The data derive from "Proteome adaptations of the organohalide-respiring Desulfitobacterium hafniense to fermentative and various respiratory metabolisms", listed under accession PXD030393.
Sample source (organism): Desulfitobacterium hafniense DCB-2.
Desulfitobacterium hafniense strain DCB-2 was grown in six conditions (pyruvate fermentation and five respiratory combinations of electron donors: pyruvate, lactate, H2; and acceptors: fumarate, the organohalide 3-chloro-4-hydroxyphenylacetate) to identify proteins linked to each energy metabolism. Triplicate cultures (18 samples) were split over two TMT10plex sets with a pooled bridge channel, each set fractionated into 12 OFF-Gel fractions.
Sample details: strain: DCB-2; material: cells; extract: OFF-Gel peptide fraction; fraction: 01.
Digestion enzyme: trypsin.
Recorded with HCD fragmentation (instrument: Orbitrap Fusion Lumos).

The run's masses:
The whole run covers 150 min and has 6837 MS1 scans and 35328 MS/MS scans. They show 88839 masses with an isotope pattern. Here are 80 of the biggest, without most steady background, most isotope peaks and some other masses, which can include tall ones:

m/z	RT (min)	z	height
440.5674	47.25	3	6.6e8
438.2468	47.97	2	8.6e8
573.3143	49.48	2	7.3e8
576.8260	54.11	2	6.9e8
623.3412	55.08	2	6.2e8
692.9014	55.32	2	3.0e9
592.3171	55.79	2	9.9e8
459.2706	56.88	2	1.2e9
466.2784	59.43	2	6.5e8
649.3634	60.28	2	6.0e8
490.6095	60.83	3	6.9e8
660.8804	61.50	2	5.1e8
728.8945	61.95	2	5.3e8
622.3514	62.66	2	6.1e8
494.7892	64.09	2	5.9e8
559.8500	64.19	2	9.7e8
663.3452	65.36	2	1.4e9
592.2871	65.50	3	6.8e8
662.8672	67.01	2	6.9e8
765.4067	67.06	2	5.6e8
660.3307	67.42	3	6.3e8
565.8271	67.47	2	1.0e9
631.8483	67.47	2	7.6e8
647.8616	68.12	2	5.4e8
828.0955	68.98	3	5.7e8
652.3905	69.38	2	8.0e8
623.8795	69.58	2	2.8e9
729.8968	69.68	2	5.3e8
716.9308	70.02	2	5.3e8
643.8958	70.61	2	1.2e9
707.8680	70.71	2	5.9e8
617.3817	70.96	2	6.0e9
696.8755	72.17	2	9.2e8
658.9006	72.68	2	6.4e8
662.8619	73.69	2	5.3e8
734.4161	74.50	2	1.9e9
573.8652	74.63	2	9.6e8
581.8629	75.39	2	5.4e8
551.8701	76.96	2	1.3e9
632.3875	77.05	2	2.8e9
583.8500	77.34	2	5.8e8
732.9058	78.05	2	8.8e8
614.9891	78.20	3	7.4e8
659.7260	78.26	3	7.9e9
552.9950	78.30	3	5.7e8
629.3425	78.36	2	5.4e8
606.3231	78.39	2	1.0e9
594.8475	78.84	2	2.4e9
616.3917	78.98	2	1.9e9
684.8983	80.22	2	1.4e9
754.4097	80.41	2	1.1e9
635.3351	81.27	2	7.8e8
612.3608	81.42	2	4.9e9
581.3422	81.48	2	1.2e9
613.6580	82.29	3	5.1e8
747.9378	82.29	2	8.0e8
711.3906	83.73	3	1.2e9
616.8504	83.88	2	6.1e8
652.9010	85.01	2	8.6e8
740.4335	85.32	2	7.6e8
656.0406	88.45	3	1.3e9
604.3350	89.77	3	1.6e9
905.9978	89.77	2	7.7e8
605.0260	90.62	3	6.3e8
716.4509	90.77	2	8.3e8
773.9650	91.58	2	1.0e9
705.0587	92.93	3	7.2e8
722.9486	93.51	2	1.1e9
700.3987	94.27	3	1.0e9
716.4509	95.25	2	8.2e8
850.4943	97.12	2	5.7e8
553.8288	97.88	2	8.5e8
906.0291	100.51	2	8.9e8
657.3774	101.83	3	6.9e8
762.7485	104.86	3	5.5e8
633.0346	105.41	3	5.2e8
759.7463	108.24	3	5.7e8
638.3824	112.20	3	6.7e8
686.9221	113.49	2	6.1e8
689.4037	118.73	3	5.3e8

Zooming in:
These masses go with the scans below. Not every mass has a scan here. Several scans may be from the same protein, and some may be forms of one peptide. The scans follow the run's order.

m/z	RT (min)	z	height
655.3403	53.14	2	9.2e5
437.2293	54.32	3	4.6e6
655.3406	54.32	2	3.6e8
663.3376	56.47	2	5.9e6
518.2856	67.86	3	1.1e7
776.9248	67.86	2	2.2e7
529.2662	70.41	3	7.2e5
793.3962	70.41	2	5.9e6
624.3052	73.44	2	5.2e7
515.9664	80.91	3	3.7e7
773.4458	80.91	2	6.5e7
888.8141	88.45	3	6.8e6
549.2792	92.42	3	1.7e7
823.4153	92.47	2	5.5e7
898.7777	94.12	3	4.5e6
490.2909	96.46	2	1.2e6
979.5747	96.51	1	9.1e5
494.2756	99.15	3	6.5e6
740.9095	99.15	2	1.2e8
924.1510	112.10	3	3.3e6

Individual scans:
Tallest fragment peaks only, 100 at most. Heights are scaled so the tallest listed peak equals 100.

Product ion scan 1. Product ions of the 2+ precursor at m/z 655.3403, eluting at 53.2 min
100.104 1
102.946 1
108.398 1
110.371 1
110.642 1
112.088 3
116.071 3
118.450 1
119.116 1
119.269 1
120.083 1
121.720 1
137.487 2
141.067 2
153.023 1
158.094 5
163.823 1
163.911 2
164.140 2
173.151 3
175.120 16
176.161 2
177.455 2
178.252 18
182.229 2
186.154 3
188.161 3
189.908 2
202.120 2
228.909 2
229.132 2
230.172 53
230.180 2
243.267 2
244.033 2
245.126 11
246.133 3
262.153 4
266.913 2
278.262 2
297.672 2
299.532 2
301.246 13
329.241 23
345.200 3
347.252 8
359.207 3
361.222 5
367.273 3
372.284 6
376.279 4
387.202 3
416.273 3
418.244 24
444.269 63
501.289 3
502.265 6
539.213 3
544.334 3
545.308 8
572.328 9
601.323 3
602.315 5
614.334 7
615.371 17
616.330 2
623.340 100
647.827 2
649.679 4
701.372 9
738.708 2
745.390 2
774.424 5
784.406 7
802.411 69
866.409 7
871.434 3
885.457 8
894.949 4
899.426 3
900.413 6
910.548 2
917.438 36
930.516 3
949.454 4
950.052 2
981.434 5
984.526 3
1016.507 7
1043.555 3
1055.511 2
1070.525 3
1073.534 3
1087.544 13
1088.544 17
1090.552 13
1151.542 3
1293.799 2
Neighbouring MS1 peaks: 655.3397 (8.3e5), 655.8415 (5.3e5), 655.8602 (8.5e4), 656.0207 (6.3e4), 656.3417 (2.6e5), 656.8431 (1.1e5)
What it could be: {"[+229.1629]-VDGAETM[+15.9949]VSR": 0.99}
From: Glycolate oxidase iron-sulfur subunit (Dhaf_4384, B8FVI7)
Peak annotations: y1 +R (175.120), y2 +S (262.153), y3 +V (361.222), y8 (866.409), y9 +D (981.434), b1 +[+229.1629]-V (329.241), b2 +D (444.269), b3 +G (501.289), b4 +A (572.328), b5 +E (701.372), b7 +TM[+15.9949] (949.454), y1-NH3 (158.094), y2-NH3 (245.126), y5-CH4SO (545.308), y7-CH4SO (745.390), y8-CH4SO (802.411), y9-CH4SO (917.438), b6-H2O (784.406), b7-CH4SO (885.457), b8-CH4SO (984.526), a1 (301.246), a2 (416.273), a4 (544.334), precursor-CH4SO++ (623.340), immonium R-NH3 (112.088), tag ion (230.172)

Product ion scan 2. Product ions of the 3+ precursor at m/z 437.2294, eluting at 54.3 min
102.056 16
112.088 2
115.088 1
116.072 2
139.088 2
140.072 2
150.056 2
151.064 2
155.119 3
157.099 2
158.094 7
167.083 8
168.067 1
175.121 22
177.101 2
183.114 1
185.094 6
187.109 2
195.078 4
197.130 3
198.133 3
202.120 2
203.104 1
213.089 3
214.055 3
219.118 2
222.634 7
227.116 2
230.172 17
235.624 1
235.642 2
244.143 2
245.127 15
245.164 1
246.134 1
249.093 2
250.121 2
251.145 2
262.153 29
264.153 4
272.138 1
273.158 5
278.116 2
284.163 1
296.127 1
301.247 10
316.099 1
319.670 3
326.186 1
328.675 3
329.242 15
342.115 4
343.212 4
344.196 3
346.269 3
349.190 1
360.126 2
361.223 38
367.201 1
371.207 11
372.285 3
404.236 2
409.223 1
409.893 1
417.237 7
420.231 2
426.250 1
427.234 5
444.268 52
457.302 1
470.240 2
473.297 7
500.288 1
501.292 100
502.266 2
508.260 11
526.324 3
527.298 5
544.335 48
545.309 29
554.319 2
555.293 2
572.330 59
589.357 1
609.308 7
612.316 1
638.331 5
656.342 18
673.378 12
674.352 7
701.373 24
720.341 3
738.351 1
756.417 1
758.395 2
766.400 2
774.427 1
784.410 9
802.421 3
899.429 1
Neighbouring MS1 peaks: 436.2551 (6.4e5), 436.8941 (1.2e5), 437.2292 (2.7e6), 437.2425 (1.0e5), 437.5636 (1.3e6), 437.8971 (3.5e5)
Same neutral mass as scan 1, in a different charge state. Recurring here: scan 1's b1, b2, b3, b4, b5, y1, y2 and y3.
What it could be: {"[+229.1629]-VDGAETM[+15.9949]VSR": 0.99}
From: Glycolate oxidase iron-sulfur subunit (Dhaf_4384, B8FVI7)
Peak annotations: y1 +R (175.121), y2 +S (262.153), y3 +V (361.223), y4 +M[+15.9949] (508.260), y5 +T (609.308), y6 +E (738.351), b1 +[+229.1629]-V (329.242), b2 +D (444.268), b3 +G (501.292), b4 +A (572.330), b5 +E (701.373), b6 +T (802.421), y1-NH3 (158.094), y2-H2O (244.143), y2-NH3 (245.127), y3-H2O (343.212), y3-NH3 (344.196), y5-CH4SO (545.309), y6-CH4SO (674.352), y6-H2O (720.341), b4-H2O (554.319), b6-H2O (784.410), a1 (301.247), a3 (473.297), a4 (544.335), a5 (673.378), a6 (774.427), int(VS) (187.109), int(TM[+15.9949]) (249.093), immonium E (102.056), immonium R-NH3 (112.088), tag ion (230.172)

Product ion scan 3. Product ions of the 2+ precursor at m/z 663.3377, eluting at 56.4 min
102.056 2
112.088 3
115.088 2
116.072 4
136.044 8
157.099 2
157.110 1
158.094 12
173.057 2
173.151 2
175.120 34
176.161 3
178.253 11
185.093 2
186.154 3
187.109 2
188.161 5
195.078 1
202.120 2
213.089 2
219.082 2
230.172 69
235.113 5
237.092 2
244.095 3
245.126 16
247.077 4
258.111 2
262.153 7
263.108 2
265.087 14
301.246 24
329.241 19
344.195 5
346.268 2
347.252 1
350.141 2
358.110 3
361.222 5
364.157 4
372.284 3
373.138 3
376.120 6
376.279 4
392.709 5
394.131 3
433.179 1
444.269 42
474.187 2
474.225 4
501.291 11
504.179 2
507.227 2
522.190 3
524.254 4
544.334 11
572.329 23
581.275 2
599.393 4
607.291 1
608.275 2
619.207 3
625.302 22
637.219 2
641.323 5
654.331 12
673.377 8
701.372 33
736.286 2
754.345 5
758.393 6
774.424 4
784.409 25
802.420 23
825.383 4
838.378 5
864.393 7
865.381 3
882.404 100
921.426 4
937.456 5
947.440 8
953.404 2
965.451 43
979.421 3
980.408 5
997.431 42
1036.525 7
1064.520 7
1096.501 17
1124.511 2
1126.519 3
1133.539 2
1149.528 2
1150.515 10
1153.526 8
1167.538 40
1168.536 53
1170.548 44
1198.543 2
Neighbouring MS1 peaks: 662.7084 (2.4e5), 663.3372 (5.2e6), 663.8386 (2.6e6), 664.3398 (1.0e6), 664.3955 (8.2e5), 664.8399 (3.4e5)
Against scan 2, this peptide measures about 15.99 Da heavier. Shared peaks include that scan's b2, b3, b4, b5, b6, y1, y2 and y3. Moved by the same mass: that scan's y4 to 524.254, y5 to 625.302, y6 to 754.345.
What it could be: {"[+229.1629]-VDGAETM[+31.9898]VSR": 0.90}
From: Glycolate oxidase iron-sulfur subunit (Dhaf_4384, B8FVI7)
Peak annotations: y1 +R (175.120), y2 +S (262.153), y3 +V (361.222), y4 +M[+31.9898] (524.254), y5 +T (625.302), y6 +E (754.345), y7 +A (825.383), y8 +G (882.404), y9 +D (997.431), b1 +[+229.1629]-V (329.241), b2 +D (444.269), b3 +G (501.291), b4 +A (572.329), b5 +E (701.372), b6 +T (802.420), b7 +M[+31.9898] (965.451), b8 +V (1064.520), y1-H2O (157.110), y1-NH3 (158.094), y2-NH3 (245.126), y3-NH3 (344.195), y4-NH3 (507.227), y5-H2O (607.291), y5-NH3 (608.275), y8-H2O (864.393), y8-NH3 (865.381), y9-H2O (979.421), y9-NH3 (980.408), b6-H2O (784.409), b7-H2O (947.440), b9-H2O (1133.539), a1 (301.246), a4 (544.334), a5 (673.377), a6 (774.424), a7 (937.456), a8 (1036.525), precursor-H2O++ (654.331), int(DG) (173.057), int(VS) (187.109), int(M[+31.9898]V-CO) (235.113), int(TM[+31.9898]-CO) (237.092), int(DGA) (244.095), int(TM[+31.9898]-H2O) (247.077), int(GAE) (258.111), int(M[+31.9898]V) (263.108), int(TM[+31.9898]) (265.087), int(M[+31.9898]VS) (350.141), int(TM[+31.9898]V) (364.157), int(DGAE) (373.138), int(ETM[+31.9898]-H2O) (376.120), int(ETM[+31.9898]) (394.131), immonium E (102.056), immonium R-NH3 (112.088), tag ion (230.172)

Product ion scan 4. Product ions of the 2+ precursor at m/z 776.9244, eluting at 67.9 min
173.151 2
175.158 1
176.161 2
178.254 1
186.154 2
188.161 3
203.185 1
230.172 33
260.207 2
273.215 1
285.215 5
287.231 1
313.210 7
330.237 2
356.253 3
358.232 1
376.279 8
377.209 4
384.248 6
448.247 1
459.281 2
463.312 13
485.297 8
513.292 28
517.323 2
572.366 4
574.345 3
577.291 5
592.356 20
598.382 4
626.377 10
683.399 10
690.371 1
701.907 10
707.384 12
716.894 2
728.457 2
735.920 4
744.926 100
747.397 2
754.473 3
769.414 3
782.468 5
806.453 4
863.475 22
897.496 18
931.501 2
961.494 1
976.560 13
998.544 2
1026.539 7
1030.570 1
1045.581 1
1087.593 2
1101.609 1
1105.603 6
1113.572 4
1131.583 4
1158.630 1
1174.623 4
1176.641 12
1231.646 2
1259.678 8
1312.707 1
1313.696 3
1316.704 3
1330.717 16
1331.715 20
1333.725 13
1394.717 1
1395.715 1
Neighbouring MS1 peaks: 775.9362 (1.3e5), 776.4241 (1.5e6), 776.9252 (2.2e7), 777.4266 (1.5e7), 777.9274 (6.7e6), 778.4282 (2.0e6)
What it could be: {"[+229.1629]-M[+15.9949]AEIGVDESK[+229.1629]": 0.99}
From: Glycolate oxidase iron-sulfur subunit (Dhaf_4384, B8FVI7)
Peak annotations: y1 +K[+229.1629] (376.279), y2 +S (463.312), y3 +E (592.356), y4 +D (707.384), y5 +V (806.453), y6 +G (863.475), y7 +I (976.560), y8 +E (1105.603), y9 +A (1176.641), b1 +[+229.1629]-M[+15.9949] (377.209), b2 +A (448.247), b3 +E (577.291), b4 +I (690.371), b5 +G (747.397), b7 +VD (961.494), y3-H2O (574.345), y8-H2O (1087.593), y9-H2O (1158.630), b2-CH4SO (384.248), b3-CH4SO (513.292), b4-CH4SO (626.377), b5-CH4SO (683.399), b6-CH4SO (782.468), b7-CH4SO (897.496), b8-CH4SO (1026.539), b9-CH4SO (1113.572), precursor-CH4SO++ (744.926), tag ion (230.172)

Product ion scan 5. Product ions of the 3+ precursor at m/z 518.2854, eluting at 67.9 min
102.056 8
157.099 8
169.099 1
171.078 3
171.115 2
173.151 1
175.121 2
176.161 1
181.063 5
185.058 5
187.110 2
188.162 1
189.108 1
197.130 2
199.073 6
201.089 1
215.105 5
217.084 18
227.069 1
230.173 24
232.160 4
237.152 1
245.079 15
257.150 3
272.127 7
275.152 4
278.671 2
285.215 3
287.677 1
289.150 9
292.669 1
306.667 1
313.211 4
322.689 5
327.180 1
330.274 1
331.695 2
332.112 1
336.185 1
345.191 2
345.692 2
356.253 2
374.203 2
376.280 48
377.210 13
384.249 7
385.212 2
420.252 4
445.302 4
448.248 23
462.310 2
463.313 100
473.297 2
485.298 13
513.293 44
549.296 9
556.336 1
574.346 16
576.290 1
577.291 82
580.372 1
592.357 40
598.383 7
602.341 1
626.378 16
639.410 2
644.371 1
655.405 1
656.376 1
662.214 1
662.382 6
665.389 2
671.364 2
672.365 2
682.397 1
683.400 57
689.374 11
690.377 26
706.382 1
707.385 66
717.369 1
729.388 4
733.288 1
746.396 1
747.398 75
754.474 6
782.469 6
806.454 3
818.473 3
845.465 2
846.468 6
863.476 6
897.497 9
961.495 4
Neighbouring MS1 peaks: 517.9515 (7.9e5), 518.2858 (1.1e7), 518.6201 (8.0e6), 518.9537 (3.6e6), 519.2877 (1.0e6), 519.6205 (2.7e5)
Same neutral mass as scan 4, in a different charge state and at about the same time. Shared peaks include scan 4's b5, b7, y1, y2, y3, y4, y5 and y6.
What it could be: {"[+229.1629]-M[+15.9949]AEIGVDESK[+229.1629]": 0.99}
From: Glycolate oxidase iron-sulfur subunit (Dhaf_4384, B8FVI7)
Peak annotations: y1 +K[+229.1629] (376.280), y2 +S (463.313), y2++ (232.160), y3 +E (592.357), y4 +D (707.385), y5 +V (806.454), y6 +G (863.476), b1 +[+229.1629]-M[+15.9949] (377.210), b2 +A (448.248), b3 +E (577.291), b4 +I (690.377), b5 +G (747.398), b6 +V (846.468), b7 +D (961.495), y2-H2O (445.302), y3-H2O (574.346), y3-H2O++ (287.677), y4-H2O (689.374), y4-H2O++ (345.191), y6-H2O (845.465), b2-CH4SO (384.249), b3-CH4SO (513.293), b4-CH4SO (626.378), b4-H2O (672.365), b5-CH4SO (683.400), b5-H2O (729.388), b6-CH4SO (782.469), b7-CH4SO (897.497), a2 (420.252), a3 (549.296), a4 (662.382), a6 (818.473), int(GV) (157.099), int(IG) (171.115), int(VD-CO) (187.110), int(ES-H2O) (199.073), int(AE) (201.089), int(VD) (215.105), int(ES) (217.084), int(DE-H2O) (227.069), int(DE) (245.079), int(GVD) (272.127), int(DES) (332.112), int(IGVD) (385.212), immonium E (102.056), tag ion (230.173)

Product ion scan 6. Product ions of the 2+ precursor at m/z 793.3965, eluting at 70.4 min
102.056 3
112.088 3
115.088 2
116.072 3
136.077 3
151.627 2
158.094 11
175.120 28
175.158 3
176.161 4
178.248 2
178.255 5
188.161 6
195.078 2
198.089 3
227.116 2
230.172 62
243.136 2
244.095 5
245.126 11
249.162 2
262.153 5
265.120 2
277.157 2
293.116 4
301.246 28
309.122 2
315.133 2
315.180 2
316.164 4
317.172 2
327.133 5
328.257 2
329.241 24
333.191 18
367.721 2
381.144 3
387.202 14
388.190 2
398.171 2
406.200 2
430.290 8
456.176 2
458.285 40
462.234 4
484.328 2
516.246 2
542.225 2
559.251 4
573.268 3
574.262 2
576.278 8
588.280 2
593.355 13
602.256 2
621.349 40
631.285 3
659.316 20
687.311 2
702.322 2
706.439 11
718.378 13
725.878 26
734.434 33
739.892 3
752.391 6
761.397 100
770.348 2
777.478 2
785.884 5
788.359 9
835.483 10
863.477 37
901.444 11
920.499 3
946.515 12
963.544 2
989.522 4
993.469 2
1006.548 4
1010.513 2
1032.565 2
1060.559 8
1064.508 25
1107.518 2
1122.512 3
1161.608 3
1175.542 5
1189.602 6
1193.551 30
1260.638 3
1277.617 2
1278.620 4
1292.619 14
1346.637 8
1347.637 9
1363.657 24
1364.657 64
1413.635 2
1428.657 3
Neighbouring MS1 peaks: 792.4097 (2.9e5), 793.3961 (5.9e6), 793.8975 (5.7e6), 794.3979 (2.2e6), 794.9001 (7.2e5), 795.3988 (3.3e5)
What it could be: {"[+229.1629]-VEYIEM[+15.9949]NEASR": 0.99}
From: a variant or close relative of Glycolate oxidase iron-sulfur subunit (Dhaf_4384, B8FVI7)
Peak annotations: y1 +R (175.120), y2 +S (262.153), y3 +A (333.191), y4 +E (462.234), y5 +N (576.278), b1 +[+229.1629]-V (329.241), b2 +E (458.285), b3 +Y (621.349), b4 +I (734.434), b5 +E (863.477), b6 +M[+15.9949] (1010.513), y1-NH3 (158.094), y2-NH3 (245.126), y3-H2O (315.180), y3-NH3 (316.164), y5-NH3 (559.251), y6-CH4SO (659.316), y7-CH4SO (788.359), y8-CH4SO (901.444), y9-CH4SO (1064.508), y10-CH4SO (1193.551), b6-CH4SO (946.515), b7-CH4SO (1060.559), b8-CH4SO (1189.602), b9-CH4SO (1260.638), a1 (301.246), a2 (430.290), a3 (593.355), a4 (706.439), a5 (835.483), precursor-CH4SO++ (761.397), int(NEA) (315.133), int(EYI-H2O) (388.190), int(EYI) (406.200), immonium E (102.056), immonium R-NH3 (112.088), immonium Y (136.077), tag ion (230.172)

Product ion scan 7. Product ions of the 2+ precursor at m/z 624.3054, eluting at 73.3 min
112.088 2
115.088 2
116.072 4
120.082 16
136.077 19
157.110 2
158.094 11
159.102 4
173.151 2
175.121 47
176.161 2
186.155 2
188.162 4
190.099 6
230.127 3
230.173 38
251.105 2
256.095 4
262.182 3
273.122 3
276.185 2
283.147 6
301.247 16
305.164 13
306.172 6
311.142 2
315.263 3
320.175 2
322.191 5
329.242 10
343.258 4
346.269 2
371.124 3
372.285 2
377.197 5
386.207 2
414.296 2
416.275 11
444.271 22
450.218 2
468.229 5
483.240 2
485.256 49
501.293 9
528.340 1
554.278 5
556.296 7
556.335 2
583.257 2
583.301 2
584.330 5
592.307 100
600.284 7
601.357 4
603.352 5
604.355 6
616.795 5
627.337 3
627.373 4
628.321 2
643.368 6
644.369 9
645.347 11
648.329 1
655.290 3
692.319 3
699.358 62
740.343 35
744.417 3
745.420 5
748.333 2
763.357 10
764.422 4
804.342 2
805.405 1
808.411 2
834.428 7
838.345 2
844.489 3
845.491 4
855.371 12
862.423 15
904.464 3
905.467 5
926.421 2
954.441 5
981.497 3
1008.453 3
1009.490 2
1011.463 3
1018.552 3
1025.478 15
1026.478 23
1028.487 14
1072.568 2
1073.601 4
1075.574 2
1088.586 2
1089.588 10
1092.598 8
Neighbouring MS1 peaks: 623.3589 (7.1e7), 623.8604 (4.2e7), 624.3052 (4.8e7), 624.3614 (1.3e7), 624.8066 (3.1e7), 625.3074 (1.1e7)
What it could be: {"[+229.1629]-VDGM[+15.9949]DYFR": 0.99}
From: Glycolate oxidase iron-sulfur subunit (Dhaf_4384, B8FVI7)
Peak annotations: y1 +R (175.121), y2 +F (322.191), y3 +Y (485.256), y4 +D (600.284), y6 +GM[+15.9949] (804.342), b1 +[+229.1629]-V (329.242), b2 +D (444.271), b3 +G (501.293), b4 +M[+15.9949] (648.329), b5 +D (763.357), b6 +Y (926.421), y1-H2O (157.110), y1-NH3 (158.094), y2-NH3 (305.164), y3-NH3 (468.229), y4-NH3 (583.257), y6-CH4SO (740.343), y7-CH4SO (855.371), b4-CH4SO (584.330), b5-CH4SO (699.358), b6-CH4SO (862.423), b7-CH4SO (1009.490), a1 (301.247), a2 (416.275), precursor-CH4SO++ (592.307), immonium R-NH3 (112.088), immonium F (120.082), immonium Y (136.077), tag ion (230.173)
Probably mixed in: [+229.1629]-LANDTVLDR [z=2] - b2 (414.296), b3 (528.340), y5 (603.352), b4 (643.368), b5 (744.417)

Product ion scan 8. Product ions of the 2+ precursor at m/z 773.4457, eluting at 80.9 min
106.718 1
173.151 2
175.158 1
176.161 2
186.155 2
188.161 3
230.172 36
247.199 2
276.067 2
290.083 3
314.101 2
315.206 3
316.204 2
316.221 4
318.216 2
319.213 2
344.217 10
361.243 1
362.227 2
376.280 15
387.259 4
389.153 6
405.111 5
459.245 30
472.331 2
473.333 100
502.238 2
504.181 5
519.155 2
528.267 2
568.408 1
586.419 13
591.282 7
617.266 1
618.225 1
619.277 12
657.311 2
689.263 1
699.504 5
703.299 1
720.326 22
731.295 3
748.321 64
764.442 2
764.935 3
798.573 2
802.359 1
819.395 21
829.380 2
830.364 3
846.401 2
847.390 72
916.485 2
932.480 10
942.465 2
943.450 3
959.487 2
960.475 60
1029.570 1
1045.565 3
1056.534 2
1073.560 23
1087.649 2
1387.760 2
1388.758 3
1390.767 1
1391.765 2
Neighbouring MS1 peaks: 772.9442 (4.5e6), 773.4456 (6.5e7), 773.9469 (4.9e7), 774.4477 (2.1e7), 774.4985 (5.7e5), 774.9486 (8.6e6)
What it could be: {"[+229.1629]-NDC[+57.0215]EVIIPK[+229.1629]": 0.99}
From: Glycolate oxidase iron-sulfur subunit (Dhaf_4384, B8FVI7)
Peak annotations: y1 +K[+229.1629] (376.280), y2 +P (473.333), y3 +I (586.419), y4 +I (699.504), y5 +V (798.573), y7 +C[+57.0215]E (1087.649), b1 +[+229.1629]-N (344.217), b2 +D (459.245), b3 +C[+57.0215] (619.277), b4 +E (748.321), b5 +V (847.390), b6 +I (960.475), b7 +I (1073.560), y3-H2O (568.408), b4-NH3 (731.295), b5-H2O (829.380), b5-NH3 (830.364), b6-H2O (942.465), b6-NH3 (943.450), b7-NH3 (1056.534), a1 (316.221), a3 (591.282), a4 (720.326), a5 (819.395), a6 (932.480), a7 (1045.565), precursor-H2O++ (764.442), precursor-NH3++ (764.935), int(DC[+57.0215]) (276.067), int(C[+57.0215]E) (290.083), int(C[+57.0215]EV) (389.153), int(DC[+57.0215]E) (405.111), int(C[+57.0215]EVI) (502.238), int(DC[+57.0215]EV) (504.181), tag ion (230.172)

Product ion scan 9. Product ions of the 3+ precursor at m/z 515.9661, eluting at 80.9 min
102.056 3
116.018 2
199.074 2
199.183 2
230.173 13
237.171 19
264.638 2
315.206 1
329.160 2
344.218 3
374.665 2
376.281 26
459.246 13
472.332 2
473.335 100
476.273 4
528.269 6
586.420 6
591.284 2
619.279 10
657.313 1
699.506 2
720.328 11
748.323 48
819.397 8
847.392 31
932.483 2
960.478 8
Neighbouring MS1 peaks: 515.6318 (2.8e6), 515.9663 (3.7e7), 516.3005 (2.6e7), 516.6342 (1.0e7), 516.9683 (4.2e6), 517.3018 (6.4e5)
Same neutral mass as scan 8, in a different charge state and at about the same time. Shared peaks include that scan's b3, b4, b5, b6, y1, y2, y3 and y4.
What it could be: {"[+229.1629]-NDC[+57.0215]EVIIPK[+229.1629]": 0.99}
From: Glycolate oxidase iron-sulfur subunit (Dhaf_4384, B8FVI7)
Peak annotations: y1 +K[+229.1629] (376.281), y2 +P (473.335), y2++ (237.171), y3 +I (586.420), y4 +I (699.506), b1 +[+229.1629]-N (344.218), b2 +D (459.246), b3 +C[+57.0215] (619.279), b4 +E (748.323), b5 +V (847.392), b6 +I (960.478), a3 (591.284), a4 (720.328), a5 (819.397), a6 (932.483), immonium E (102.056), tag ion (230.173)

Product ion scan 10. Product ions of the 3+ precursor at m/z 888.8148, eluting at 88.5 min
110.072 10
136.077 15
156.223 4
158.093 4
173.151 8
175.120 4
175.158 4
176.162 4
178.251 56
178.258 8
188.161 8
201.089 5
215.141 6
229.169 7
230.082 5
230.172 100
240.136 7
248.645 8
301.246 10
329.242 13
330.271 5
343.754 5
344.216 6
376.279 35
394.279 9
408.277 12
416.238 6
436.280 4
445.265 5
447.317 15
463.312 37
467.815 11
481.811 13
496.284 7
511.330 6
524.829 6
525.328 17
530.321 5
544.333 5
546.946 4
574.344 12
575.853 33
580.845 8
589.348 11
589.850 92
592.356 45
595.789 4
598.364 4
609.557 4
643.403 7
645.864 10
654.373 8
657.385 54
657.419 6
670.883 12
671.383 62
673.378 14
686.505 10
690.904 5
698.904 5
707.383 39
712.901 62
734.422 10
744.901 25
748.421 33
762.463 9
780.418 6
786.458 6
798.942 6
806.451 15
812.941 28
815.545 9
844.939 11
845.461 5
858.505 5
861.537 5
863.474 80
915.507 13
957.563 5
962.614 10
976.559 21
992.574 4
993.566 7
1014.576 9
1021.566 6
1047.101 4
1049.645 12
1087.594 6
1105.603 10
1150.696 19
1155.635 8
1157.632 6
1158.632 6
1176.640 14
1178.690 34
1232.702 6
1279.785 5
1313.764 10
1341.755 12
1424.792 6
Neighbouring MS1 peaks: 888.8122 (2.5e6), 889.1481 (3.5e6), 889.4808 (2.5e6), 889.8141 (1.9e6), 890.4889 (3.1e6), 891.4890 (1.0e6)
Against scan 5, the neutral mass is about 1111.59 Da heavier. Recurring here: scan 5's y1, y2, y3, y4, y5 and y6.
What it could be: {"[+229.1629]-VK[+229.1629]EFSEYM[+15.9949]AEIGVDESK[+229.1629]": 0.99}
From: Glycolate oxidase iron-sulfur subunit (Dhaf_4384, B8FVI7)
Peak annotations: y1 +K[+229.1629] (376.279), y2 +S (463.312), y3 +E (592.356), y4 +D (707.383), y5 +V (806.451), y6 +G (863.474), y7 +I (976.559), y8 +E (1105.603), y9 +A (1176.640), b1 +[+229.1629]-V (329.242), b2 +K[+229.1629] (686.505), b2++ (343.754), b3 +E (815.545), b3++ (408.277), b4 +F (962.614), b4++ (481.811), b5 +S (1049.645), b5++ (525.328), b6 +E (1178.690), b6++ (589.850), b7 +Y (1341.755), b7++ (671.383), b8++ +M[+15.9949] (744.901), b9++ +A (780.418), b10++ +E (844.939), y3-H2O (574.344), y6-H2O (845.461), y8-H2O (1087.594), y9-H2O (1158.632), b6-H2O++ (580.845), b8-CH4SO (1424.792), a1 (301.246), a6 (1150.696), a7 (1313.764), int(AE) (201.089), immonium Y (136.077), tag ion (230.172)
Probably mixed in: [+229.1629]-ATQLGGTVVAM[+15.9949]SDSNGYIYDK[+229.1629] [z=3] - b3 (530.321), b4 (643.403), y3 (654.373), b8 (957.563)

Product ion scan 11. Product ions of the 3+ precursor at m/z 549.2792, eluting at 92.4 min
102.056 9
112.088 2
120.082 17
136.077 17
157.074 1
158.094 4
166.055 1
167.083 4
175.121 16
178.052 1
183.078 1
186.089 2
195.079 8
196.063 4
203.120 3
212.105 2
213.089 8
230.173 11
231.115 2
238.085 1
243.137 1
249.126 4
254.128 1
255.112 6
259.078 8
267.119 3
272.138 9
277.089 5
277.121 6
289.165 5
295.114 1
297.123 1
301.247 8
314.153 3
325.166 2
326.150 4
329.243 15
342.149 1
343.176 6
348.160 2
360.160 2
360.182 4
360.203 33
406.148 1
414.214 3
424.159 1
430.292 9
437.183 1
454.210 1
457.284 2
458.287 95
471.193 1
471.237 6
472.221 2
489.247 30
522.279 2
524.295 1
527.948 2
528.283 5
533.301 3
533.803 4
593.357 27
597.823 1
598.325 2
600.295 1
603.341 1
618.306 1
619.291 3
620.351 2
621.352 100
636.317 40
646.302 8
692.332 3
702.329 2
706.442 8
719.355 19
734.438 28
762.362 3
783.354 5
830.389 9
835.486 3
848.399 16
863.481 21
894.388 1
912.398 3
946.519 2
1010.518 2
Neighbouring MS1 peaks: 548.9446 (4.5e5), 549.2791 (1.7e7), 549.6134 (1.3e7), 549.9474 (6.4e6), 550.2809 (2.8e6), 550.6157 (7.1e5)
What it could be: {"[+229.1629]-VEYIEM[+15.9949]FEANR": 0.99}
From: Glycolate oxidase iron-sulfur subunit (Dhaf_4384, B8FVI7)
Peak annotations: y1 +R (175.121), y2 +N (289.165), y3 +A (360.203), y4 +E (489.247), y5 +F (636.317), y6 +M[+15.9949] (783.354), y7 +E (912.398), b1 +[+229.1629]-V (329.243), b2 +E (458.287), b3 +Y (621.352), b4 +I (734.438), b5 +E (863.481), b6 +M[+15.9949] (1010.518), y1-NH3 (158.094), y2-NH3 (272.138), y3-NH3 (343.176), y4-H2O (471.237), y4-NH3 (472.221), y5-H2O (618.306), y5-NH3 (619.291), y6-CH4SO (719.355), y7-CH4SO (848.399), y7-H2O (894.388), b3-H2O (603.341), b6-CH4SO (946.519), a1 (301.247), a2 (430.292), a3 (593.357), a4 (706.442), a5 (835.486), precursor-CH4SO+++ (527.948), int(AN) (186.089), int(IE) (243.137), int(FE-CO) (249.126), int(EM[+15.9949]-H2O) (259.078), int(M[+15.9949]F-CO) (267.119), int(EM[+15.9949]) (277.089), int(FE) (277.121), int(M[+15.9949]F) (295.114), int(FEA) (348.160), int(EM[+15.9949]F-H2O) (406.148), int(EM[+15.9949]F) (424.159), immonium E (102.056), immonium R-NH3 (112.088), immonium F (120.082), immonium Y (136.077), tag ion (230.173)

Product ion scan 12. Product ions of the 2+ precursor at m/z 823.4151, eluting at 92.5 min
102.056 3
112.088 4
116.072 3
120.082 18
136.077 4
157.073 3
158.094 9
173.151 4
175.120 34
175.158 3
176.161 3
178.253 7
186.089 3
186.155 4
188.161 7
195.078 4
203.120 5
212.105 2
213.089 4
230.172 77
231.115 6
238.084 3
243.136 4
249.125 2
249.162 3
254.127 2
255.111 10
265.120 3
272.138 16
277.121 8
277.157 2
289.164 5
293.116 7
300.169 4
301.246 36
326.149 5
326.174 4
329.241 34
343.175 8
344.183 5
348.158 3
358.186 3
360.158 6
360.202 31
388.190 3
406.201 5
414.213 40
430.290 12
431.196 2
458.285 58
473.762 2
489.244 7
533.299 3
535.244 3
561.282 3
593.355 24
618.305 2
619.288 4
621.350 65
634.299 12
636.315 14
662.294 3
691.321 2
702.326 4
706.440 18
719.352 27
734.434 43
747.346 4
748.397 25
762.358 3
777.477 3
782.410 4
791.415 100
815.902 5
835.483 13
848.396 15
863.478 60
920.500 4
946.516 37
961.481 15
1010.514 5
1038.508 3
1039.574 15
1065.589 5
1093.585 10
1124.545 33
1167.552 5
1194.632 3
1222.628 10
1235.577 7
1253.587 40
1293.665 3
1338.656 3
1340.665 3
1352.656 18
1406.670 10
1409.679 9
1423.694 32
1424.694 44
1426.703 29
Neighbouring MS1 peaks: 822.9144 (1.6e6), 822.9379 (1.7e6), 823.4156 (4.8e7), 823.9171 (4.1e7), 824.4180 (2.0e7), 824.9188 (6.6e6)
Same neutral mass as scan 11, in a different charge state and at about the same time. The peaks in common include that scan's b4, b5, b6, y1, y2, y3, y4 and y5.
What it could be: {"[+229.1629]-VEYIEM[+15.9949]FEANR": 0.99}
From: Glycolate oxidase iron-sulfur subunit (Dhaf_4384, B8FVI7)
Peak annotations: y1 +R (175.120), y2 +N (289.164), y3 +A (360.202), y4 +E (489.244), y5 +F (636.315), b1 +[+229.1629]-V (329.241), b2 +E (458.285), b3 +Y (621.350), b4 +I (734.434), b5 +E (863.478), b6 +M[+15.9949] (1010.514), y1-NH3 (158.094), y2-NH3 (272.138), y3-NH3 (343.175), y5-H2O (618.305), y5-NH3 (619.288), y6-CH4SO (719.352), y7-CH4SO (848.396), y8-CH4SO (961.481), y9-CH4SO (1124.545), y10-CH4SO (1253.587), b6-CH4SO (946.516), b7-CH4SO (1093.585), b8-CH4SO (1222.628), b9-CH4SO (1293.665), a1 (301.246), a2 (430.290), a3 (593.355), a4 (706.440), a5 (835.483), precursor-CH4SO++ (791.415), int(FEA) (348.158), int(EYI-H2O) (388.190), int(EYI) (406.201), int(EYIE) (535.244), immonium E (102.056), immonium R-NH3 (112.088), immonium F (120.082), immonium Y (136.077), tag ion (230.172)

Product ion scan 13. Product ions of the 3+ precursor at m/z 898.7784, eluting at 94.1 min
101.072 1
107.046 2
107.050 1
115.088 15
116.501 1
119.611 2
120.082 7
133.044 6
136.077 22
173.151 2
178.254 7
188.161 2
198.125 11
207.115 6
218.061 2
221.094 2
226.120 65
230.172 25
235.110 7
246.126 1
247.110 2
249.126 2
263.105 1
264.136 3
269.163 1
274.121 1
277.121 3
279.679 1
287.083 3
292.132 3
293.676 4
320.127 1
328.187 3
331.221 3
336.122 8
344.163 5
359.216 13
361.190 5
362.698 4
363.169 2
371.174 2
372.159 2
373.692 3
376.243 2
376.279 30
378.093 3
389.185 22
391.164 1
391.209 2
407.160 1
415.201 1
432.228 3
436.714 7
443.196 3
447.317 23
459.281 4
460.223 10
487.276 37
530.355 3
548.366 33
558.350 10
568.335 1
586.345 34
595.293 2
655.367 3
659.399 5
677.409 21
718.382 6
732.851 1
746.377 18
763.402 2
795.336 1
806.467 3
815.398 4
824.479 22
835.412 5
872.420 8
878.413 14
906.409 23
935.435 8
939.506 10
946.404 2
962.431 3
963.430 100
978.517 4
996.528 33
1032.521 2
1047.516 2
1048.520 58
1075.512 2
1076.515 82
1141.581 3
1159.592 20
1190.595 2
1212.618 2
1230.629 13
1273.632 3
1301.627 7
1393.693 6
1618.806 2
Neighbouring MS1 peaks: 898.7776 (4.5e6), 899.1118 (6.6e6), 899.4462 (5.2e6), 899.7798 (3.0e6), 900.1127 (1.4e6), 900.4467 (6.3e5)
What it could be: {"[+229.1629]-EQVC[+57.0215]C[+57.0215]GLPQYAYGDFETAK[+229.1629]": 0.99}
From: Glycolate oxidase iron-sulfur subunit (Dhaf_4384, B8FVI7)
Peak annotations: y1 +K[+229.1629] (376.279), y2 +A (447.317), y3 +T (548.366), y4 +E (677.409), y5 +F (824.479), y6 +D (939.506), y7 +G (996.528), y8 +Y (1159.592), y9 +A (1230.629), y10 +Y (1393.693), y12 +PQ (1618.806), b1 +[+229.1629]-E (359.216), b2 +Q (487.276), b3 +V (586.345), b4 +C[+57.0215] (746.377), b5 +C[+57.0215] (906.409), b6 +G (963.430), b7 +L (1076.515), b9 +PQ (1301.627), y3-H2O (530.355), y4-H2O (659.399), y5-H2O (806.467), y7-H2O (978.517), y8-H2O (1141.581), y9-H2O (1212.618), b3-H2O (568.335), b6-NH3 (946.404), a1 (331.221), a2 (459.281), a3 (558.350), a4 (718.382), a5 (878.413), a6 (935.435), a7 (1048.520), a9 (1273.632), int(PQ-CO) (198.125), int(YA-CO) (207.115), int(C[+57.0215]G) (218.061), int(YG) (221.094), int(PQ) (226.120), int(YA) (235.110), int(FE-CO) (249.126), int(DF) (263.105), int(QY-CO) (264.136), int(FE) (277.121), int(QY) (292.132), int(GDF) (320.127), int(YGD) (336.122), int(QYA) (363.169), int(C[+57.0215]C[+57.0215]G) (378.093), int(PQY) (389.185), int(AYGD) (407.160), int(PQYA) (460.223), immonium Q (101.072), immonium F (120.082), immonium C(cam) (133.044), immonium Y (136.077), tag ion (230.172)

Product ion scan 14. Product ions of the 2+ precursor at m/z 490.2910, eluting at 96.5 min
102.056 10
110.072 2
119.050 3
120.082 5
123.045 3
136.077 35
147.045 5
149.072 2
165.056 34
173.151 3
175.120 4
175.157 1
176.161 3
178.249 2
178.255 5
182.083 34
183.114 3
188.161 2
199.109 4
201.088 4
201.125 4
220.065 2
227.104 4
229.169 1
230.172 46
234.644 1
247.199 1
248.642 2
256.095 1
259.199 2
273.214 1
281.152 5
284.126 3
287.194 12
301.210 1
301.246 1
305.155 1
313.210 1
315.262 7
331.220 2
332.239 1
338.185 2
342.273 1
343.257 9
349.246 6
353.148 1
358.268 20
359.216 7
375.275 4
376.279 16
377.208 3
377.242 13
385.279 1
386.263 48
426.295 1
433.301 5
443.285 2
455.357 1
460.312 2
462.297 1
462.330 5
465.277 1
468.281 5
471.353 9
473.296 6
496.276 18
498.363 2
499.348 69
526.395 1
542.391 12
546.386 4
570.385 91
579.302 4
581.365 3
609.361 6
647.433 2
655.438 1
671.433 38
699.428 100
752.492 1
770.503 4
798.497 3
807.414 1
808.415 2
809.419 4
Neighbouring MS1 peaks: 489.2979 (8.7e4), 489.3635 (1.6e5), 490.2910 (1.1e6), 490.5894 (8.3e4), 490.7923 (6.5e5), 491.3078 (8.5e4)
What it could be: {"[+229.1629]-GVLAEVY": 0.95}
From: Glycolate oxidase iron-sulfur subunit (Dhaf_4384, B8FVI7)
Peak annotations: y1 +Y (182.083), y2 +V (281.152), b1 +[+229.1629]-G (287.194), b2 +V (386.263), b3 +L (499.348), b4 +A (570.385), b5 +E (699.428), b6 +V (798.497), a1 (259.199), a2 (358.268), a3 (471.353), a4 (542.391), a5 (671.433), a6 (770.503), int(AE) (201.088), immonium E (102.056), immonium Y (136.077), tag ion (230.172)

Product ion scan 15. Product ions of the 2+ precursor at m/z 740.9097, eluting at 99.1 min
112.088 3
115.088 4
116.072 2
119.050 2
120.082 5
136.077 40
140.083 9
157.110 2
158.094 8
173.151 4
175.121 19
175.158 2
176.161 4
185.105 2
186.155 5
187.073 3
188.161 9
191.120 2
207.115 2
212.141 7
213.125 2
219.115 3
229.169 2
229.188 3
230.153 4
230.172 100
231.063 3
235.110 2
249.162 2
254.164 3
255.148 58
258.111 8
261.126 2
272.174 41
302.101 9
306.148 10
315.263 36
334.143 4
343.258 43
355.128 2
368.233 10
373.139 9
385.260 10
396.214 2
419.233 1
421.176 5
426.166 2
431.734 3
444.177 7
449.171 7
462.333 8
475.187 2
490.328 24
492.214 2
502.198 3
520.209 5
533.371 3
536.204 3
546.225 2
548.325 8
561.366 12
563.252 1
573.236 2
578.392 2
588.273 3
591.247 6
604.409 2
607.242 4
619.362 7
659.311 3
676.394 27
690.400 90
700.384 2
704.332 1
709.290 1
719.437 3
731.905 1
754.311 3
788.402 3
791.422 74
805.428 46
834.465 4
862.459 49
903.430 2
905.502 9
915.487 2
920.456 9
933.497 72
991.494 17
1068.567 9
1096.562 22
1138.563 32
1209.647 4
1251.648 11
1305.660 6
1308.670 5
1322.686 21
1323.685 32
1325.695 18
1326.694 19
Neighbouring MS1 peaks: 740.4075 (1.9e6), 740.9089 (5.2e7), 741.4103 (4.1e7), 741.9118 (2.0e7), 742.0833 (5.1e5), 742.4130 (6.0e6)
What it could be: {"[+229.1629]-LFADDAAYLPR": 0.99}
From: Glycolate oxidase iron-sulfur subunit (Dhaf_4384, B8FVI7)
Peak annotations: y1 +R (175.121), y2 +P (272.174), y3 +L (385.260), y4 +Y (548.325), y5 +A (619.362), y6 +A (690.400), y7 +D (805.428), y8 +D (920.456), y9 +A (991.494), y10 +F (1138.563), b1 +[+229.1629]-L (343.258), b2 +F (490.328), b3 +A (561.366), b4 +D (676.394), b5 +D (791.422), b6 +A (862.459), b7 +A (933.497), b8 +Y (1096.562), b9 +L (1209.647), y1-H2O (157.110), y1-NH3 (158.094), y2-H2O (254.164), y2-NH3 (255.148), y3-NH3 (368.233), y7-NH3 (788.402), y8-NH3 (903.430), b7-H2O (915.487), a1 (315.263), a2 (462.333), a3 (533.371), a6 (834.465), a7 (905.502), a8 (1068.567), precursor-H2O++ (731.905), int(AD) (187.073), int(FA-CO) (191.120), int(AY-CO) (207.115), int(FA) (219.115), int(DD) (231.063), int(AY) (235.110), int(DAA) (258.111), int(ADD) (302.101), int(AAY) (306.148), int(FAD) (334.143), int(ADDA) (373.139), int(AAYL) (419.233), int(DAAY) (421.176), int(FADD) (449.171), immonium R-NH3 (112.088), immonium F (120.082), immonium Y (136.077), tag ion (230.172)

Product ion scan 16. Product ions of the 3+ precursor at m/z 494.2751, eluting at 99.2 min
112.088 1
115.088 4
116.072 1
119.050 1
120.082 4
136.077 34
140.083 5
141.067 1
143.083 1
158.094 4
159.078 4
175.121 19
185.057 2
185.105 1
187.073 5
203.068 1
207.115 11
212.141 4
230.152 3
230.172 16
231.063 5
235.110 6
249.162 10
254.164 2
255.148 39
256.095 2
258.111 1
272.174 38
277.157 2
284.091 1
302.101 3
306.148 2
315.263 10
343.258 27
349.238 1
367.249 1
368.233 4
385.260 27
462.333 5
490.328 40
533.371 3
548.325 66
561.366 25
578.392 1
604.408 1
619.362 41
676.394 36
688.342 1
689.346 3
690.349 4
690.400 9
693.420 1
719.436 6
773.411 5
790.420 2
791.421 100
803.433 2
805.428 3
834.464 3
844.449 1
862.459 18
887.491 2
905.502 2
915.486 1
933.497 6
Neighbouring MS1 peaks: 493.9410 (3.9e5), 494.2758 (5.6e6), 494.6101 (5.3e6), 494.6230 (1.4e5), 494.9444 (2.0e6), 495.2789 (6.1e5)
The same neutral mass as scan 15, in a different charge state and at about the same time. Shared peaks include scan 15's b7, y1, y2, y3, y4, y5, y6 and y7.
What it could be: {"[+229.1629]-LFADDAAYLPR": 0.99}
From: Glycolate oxidase iron-sulfur subunit (Dhaf_4384, B8FVI7)
Peak annotations: y1 +R (175.121), y2 +P (272.174), y3 +L (385.260), y4 +Y (548.325), y5 +A (619.362), y6 +A (690.400), y7 +D (805.428), b1 +[+229.1629]-L (343.258), b2 +F (490.328), b3 +A (561.366), b4 +D (676.394), b5 +D (791.421), b6 +A (862.459), b7 +A (933.497), y1-NH3 (158.094), y2-H2O (254.164), y2-NH3 (255.148), y3-H2O (367.249), y3-NH3 (368.233), b5-H2O (773.411), b6-H2O (844.449), b7-H2O (915.486), a1 (315.263), a2 (462.333), a3 (533.371), a6 (834.464), a7 (905.502), int(AA-CO) (115.088), int(AA) (143.083), int(AD-CO) (159.078), int(AD) (187.073), int(DD-CO) (203.068), int(AY-CO) (207.115), int(DD) (231.063), int(AY) (235.110), int(YL-CO) (249.162), int(DAA) (258.111), int(YL) (277.157), int(ADD) (302.101), int(AAY) (306.148), immonium R-NH3 (112.088), immonium F (120.082), immonium Y (136.077), tag ion (230.172)

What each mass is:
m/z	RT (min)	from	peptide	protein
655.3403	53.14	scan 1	[+229.1629]-VDGAETM[+15.9949]VSR	Glycolate oxidase iron-sulfur subunit (B8FVI7)
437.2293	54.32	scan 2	[+229.1629]-VDGAETM[+15.9949]VSR	Glycolate oxidase iron-sulfur subunit (B8FVI7)
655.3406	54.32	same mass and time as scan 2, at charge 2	[+229.1629]-VDGAETM[+15.9949]VSR	Glycolate oxidase iron-sulfur subunit (B8FVI7)
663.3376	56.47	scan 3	[+229.1629]-VDGAETM[+31.9898]VSR	Glycolate oxidase iron-sulfur subunit (B8FVI7)
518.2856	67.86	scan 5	[+229.1629]-M[+15.9949]AEIGVDESK[+229.1629]	Glycolate oxidase iron-sulfur subunit (B8FVI7)
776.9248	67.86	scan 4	[+229.1629]-M[+15.9949]AEIGVDESK[+229.1629]	Glycolate oxidase iron-sulfur subunit (B8FVI7)
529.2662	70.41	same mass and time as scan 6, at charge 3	[+229.1629]-VEYIEM[+15.9949]NEASR	a variant or close relative of Glycolate oxidase iron-sulfur subunit (B8FVI7)
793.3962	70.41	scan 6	[+229.1629]-VEYIEM[+15.9949]NEASR	a variant or close relative of Glycolate oxidase iron-sulfur subunit (B8FVI7)
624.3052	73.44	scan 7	[+229.1629]-VDGM[+15.9949]DYFR	Glycolate oxidase iron-sulfur subunit (B8FVI7)
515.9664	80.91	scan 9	[+229.1629]-NDC[+57.0215]EVIIPK[+229.1629]	Glycolate oxidase iron-sulfur subunit (B8FVI7)
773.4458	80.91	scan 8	[+229.1629]-NDC[+57.0215]EVIIPK[+229.1629]	Glycolate oxidase iron-sulfur subunit (B8FVI7)
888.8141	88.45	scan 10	[+229.1629]-VK[+229.1629]EFSEYM[+15.9949]AEIGVDESK[+229.1629]	Glycolate oxidase iron-sulfur subunit (B8FVI7)
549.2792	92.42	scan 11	[+229.1629]-VEYIEM[+15.9949]FEANR	Glycolate oxidase iron-sulfur subunit (B8FVI7)
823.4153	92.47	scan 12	[+229.1629]-VEYIEM[+15.9949]FEANR	Glycolate oxidase iron-sulfur subunit (B8FVI7)
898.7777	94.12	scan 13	[+229.1629]-EQVC[+57.0215]C[+57.0215]GLPQYAYGDFETAK[+229.1629]	Glycolate oxidase iron-sulfur subunit (B8FVI7)
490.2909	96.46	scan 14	[+229.1629]-GVLAEVY	Glycolate oxidase iron-sulfur subunit (B8FVI7)
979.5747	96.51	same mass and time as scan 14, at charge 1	[+229.1629]-GVLAEVY	Glycolate oxidase iron-sulfur subunit (B8FVI7)
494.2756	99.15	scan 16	[+229.1629]-LFADDAAYLPR	Glycolate oxidase iron-sulfur subunit (B8FVI7)
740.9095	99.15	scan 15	[+229.1629]-LFADDAAYLPR	Glycolate oxidase iron-sulfur subunit (B8FVI7)
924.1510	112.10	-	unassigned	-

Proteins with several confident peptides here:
- Scans 1, 2, 3, 4, 5, 6, 7, 8, 9, 10, 11, 12, 13, 14, 15 and 16: 10 peptides of Glycolate oxidase iron-sulfur subunit (Dhaf_4384, B8FVI7) or of its close relatives.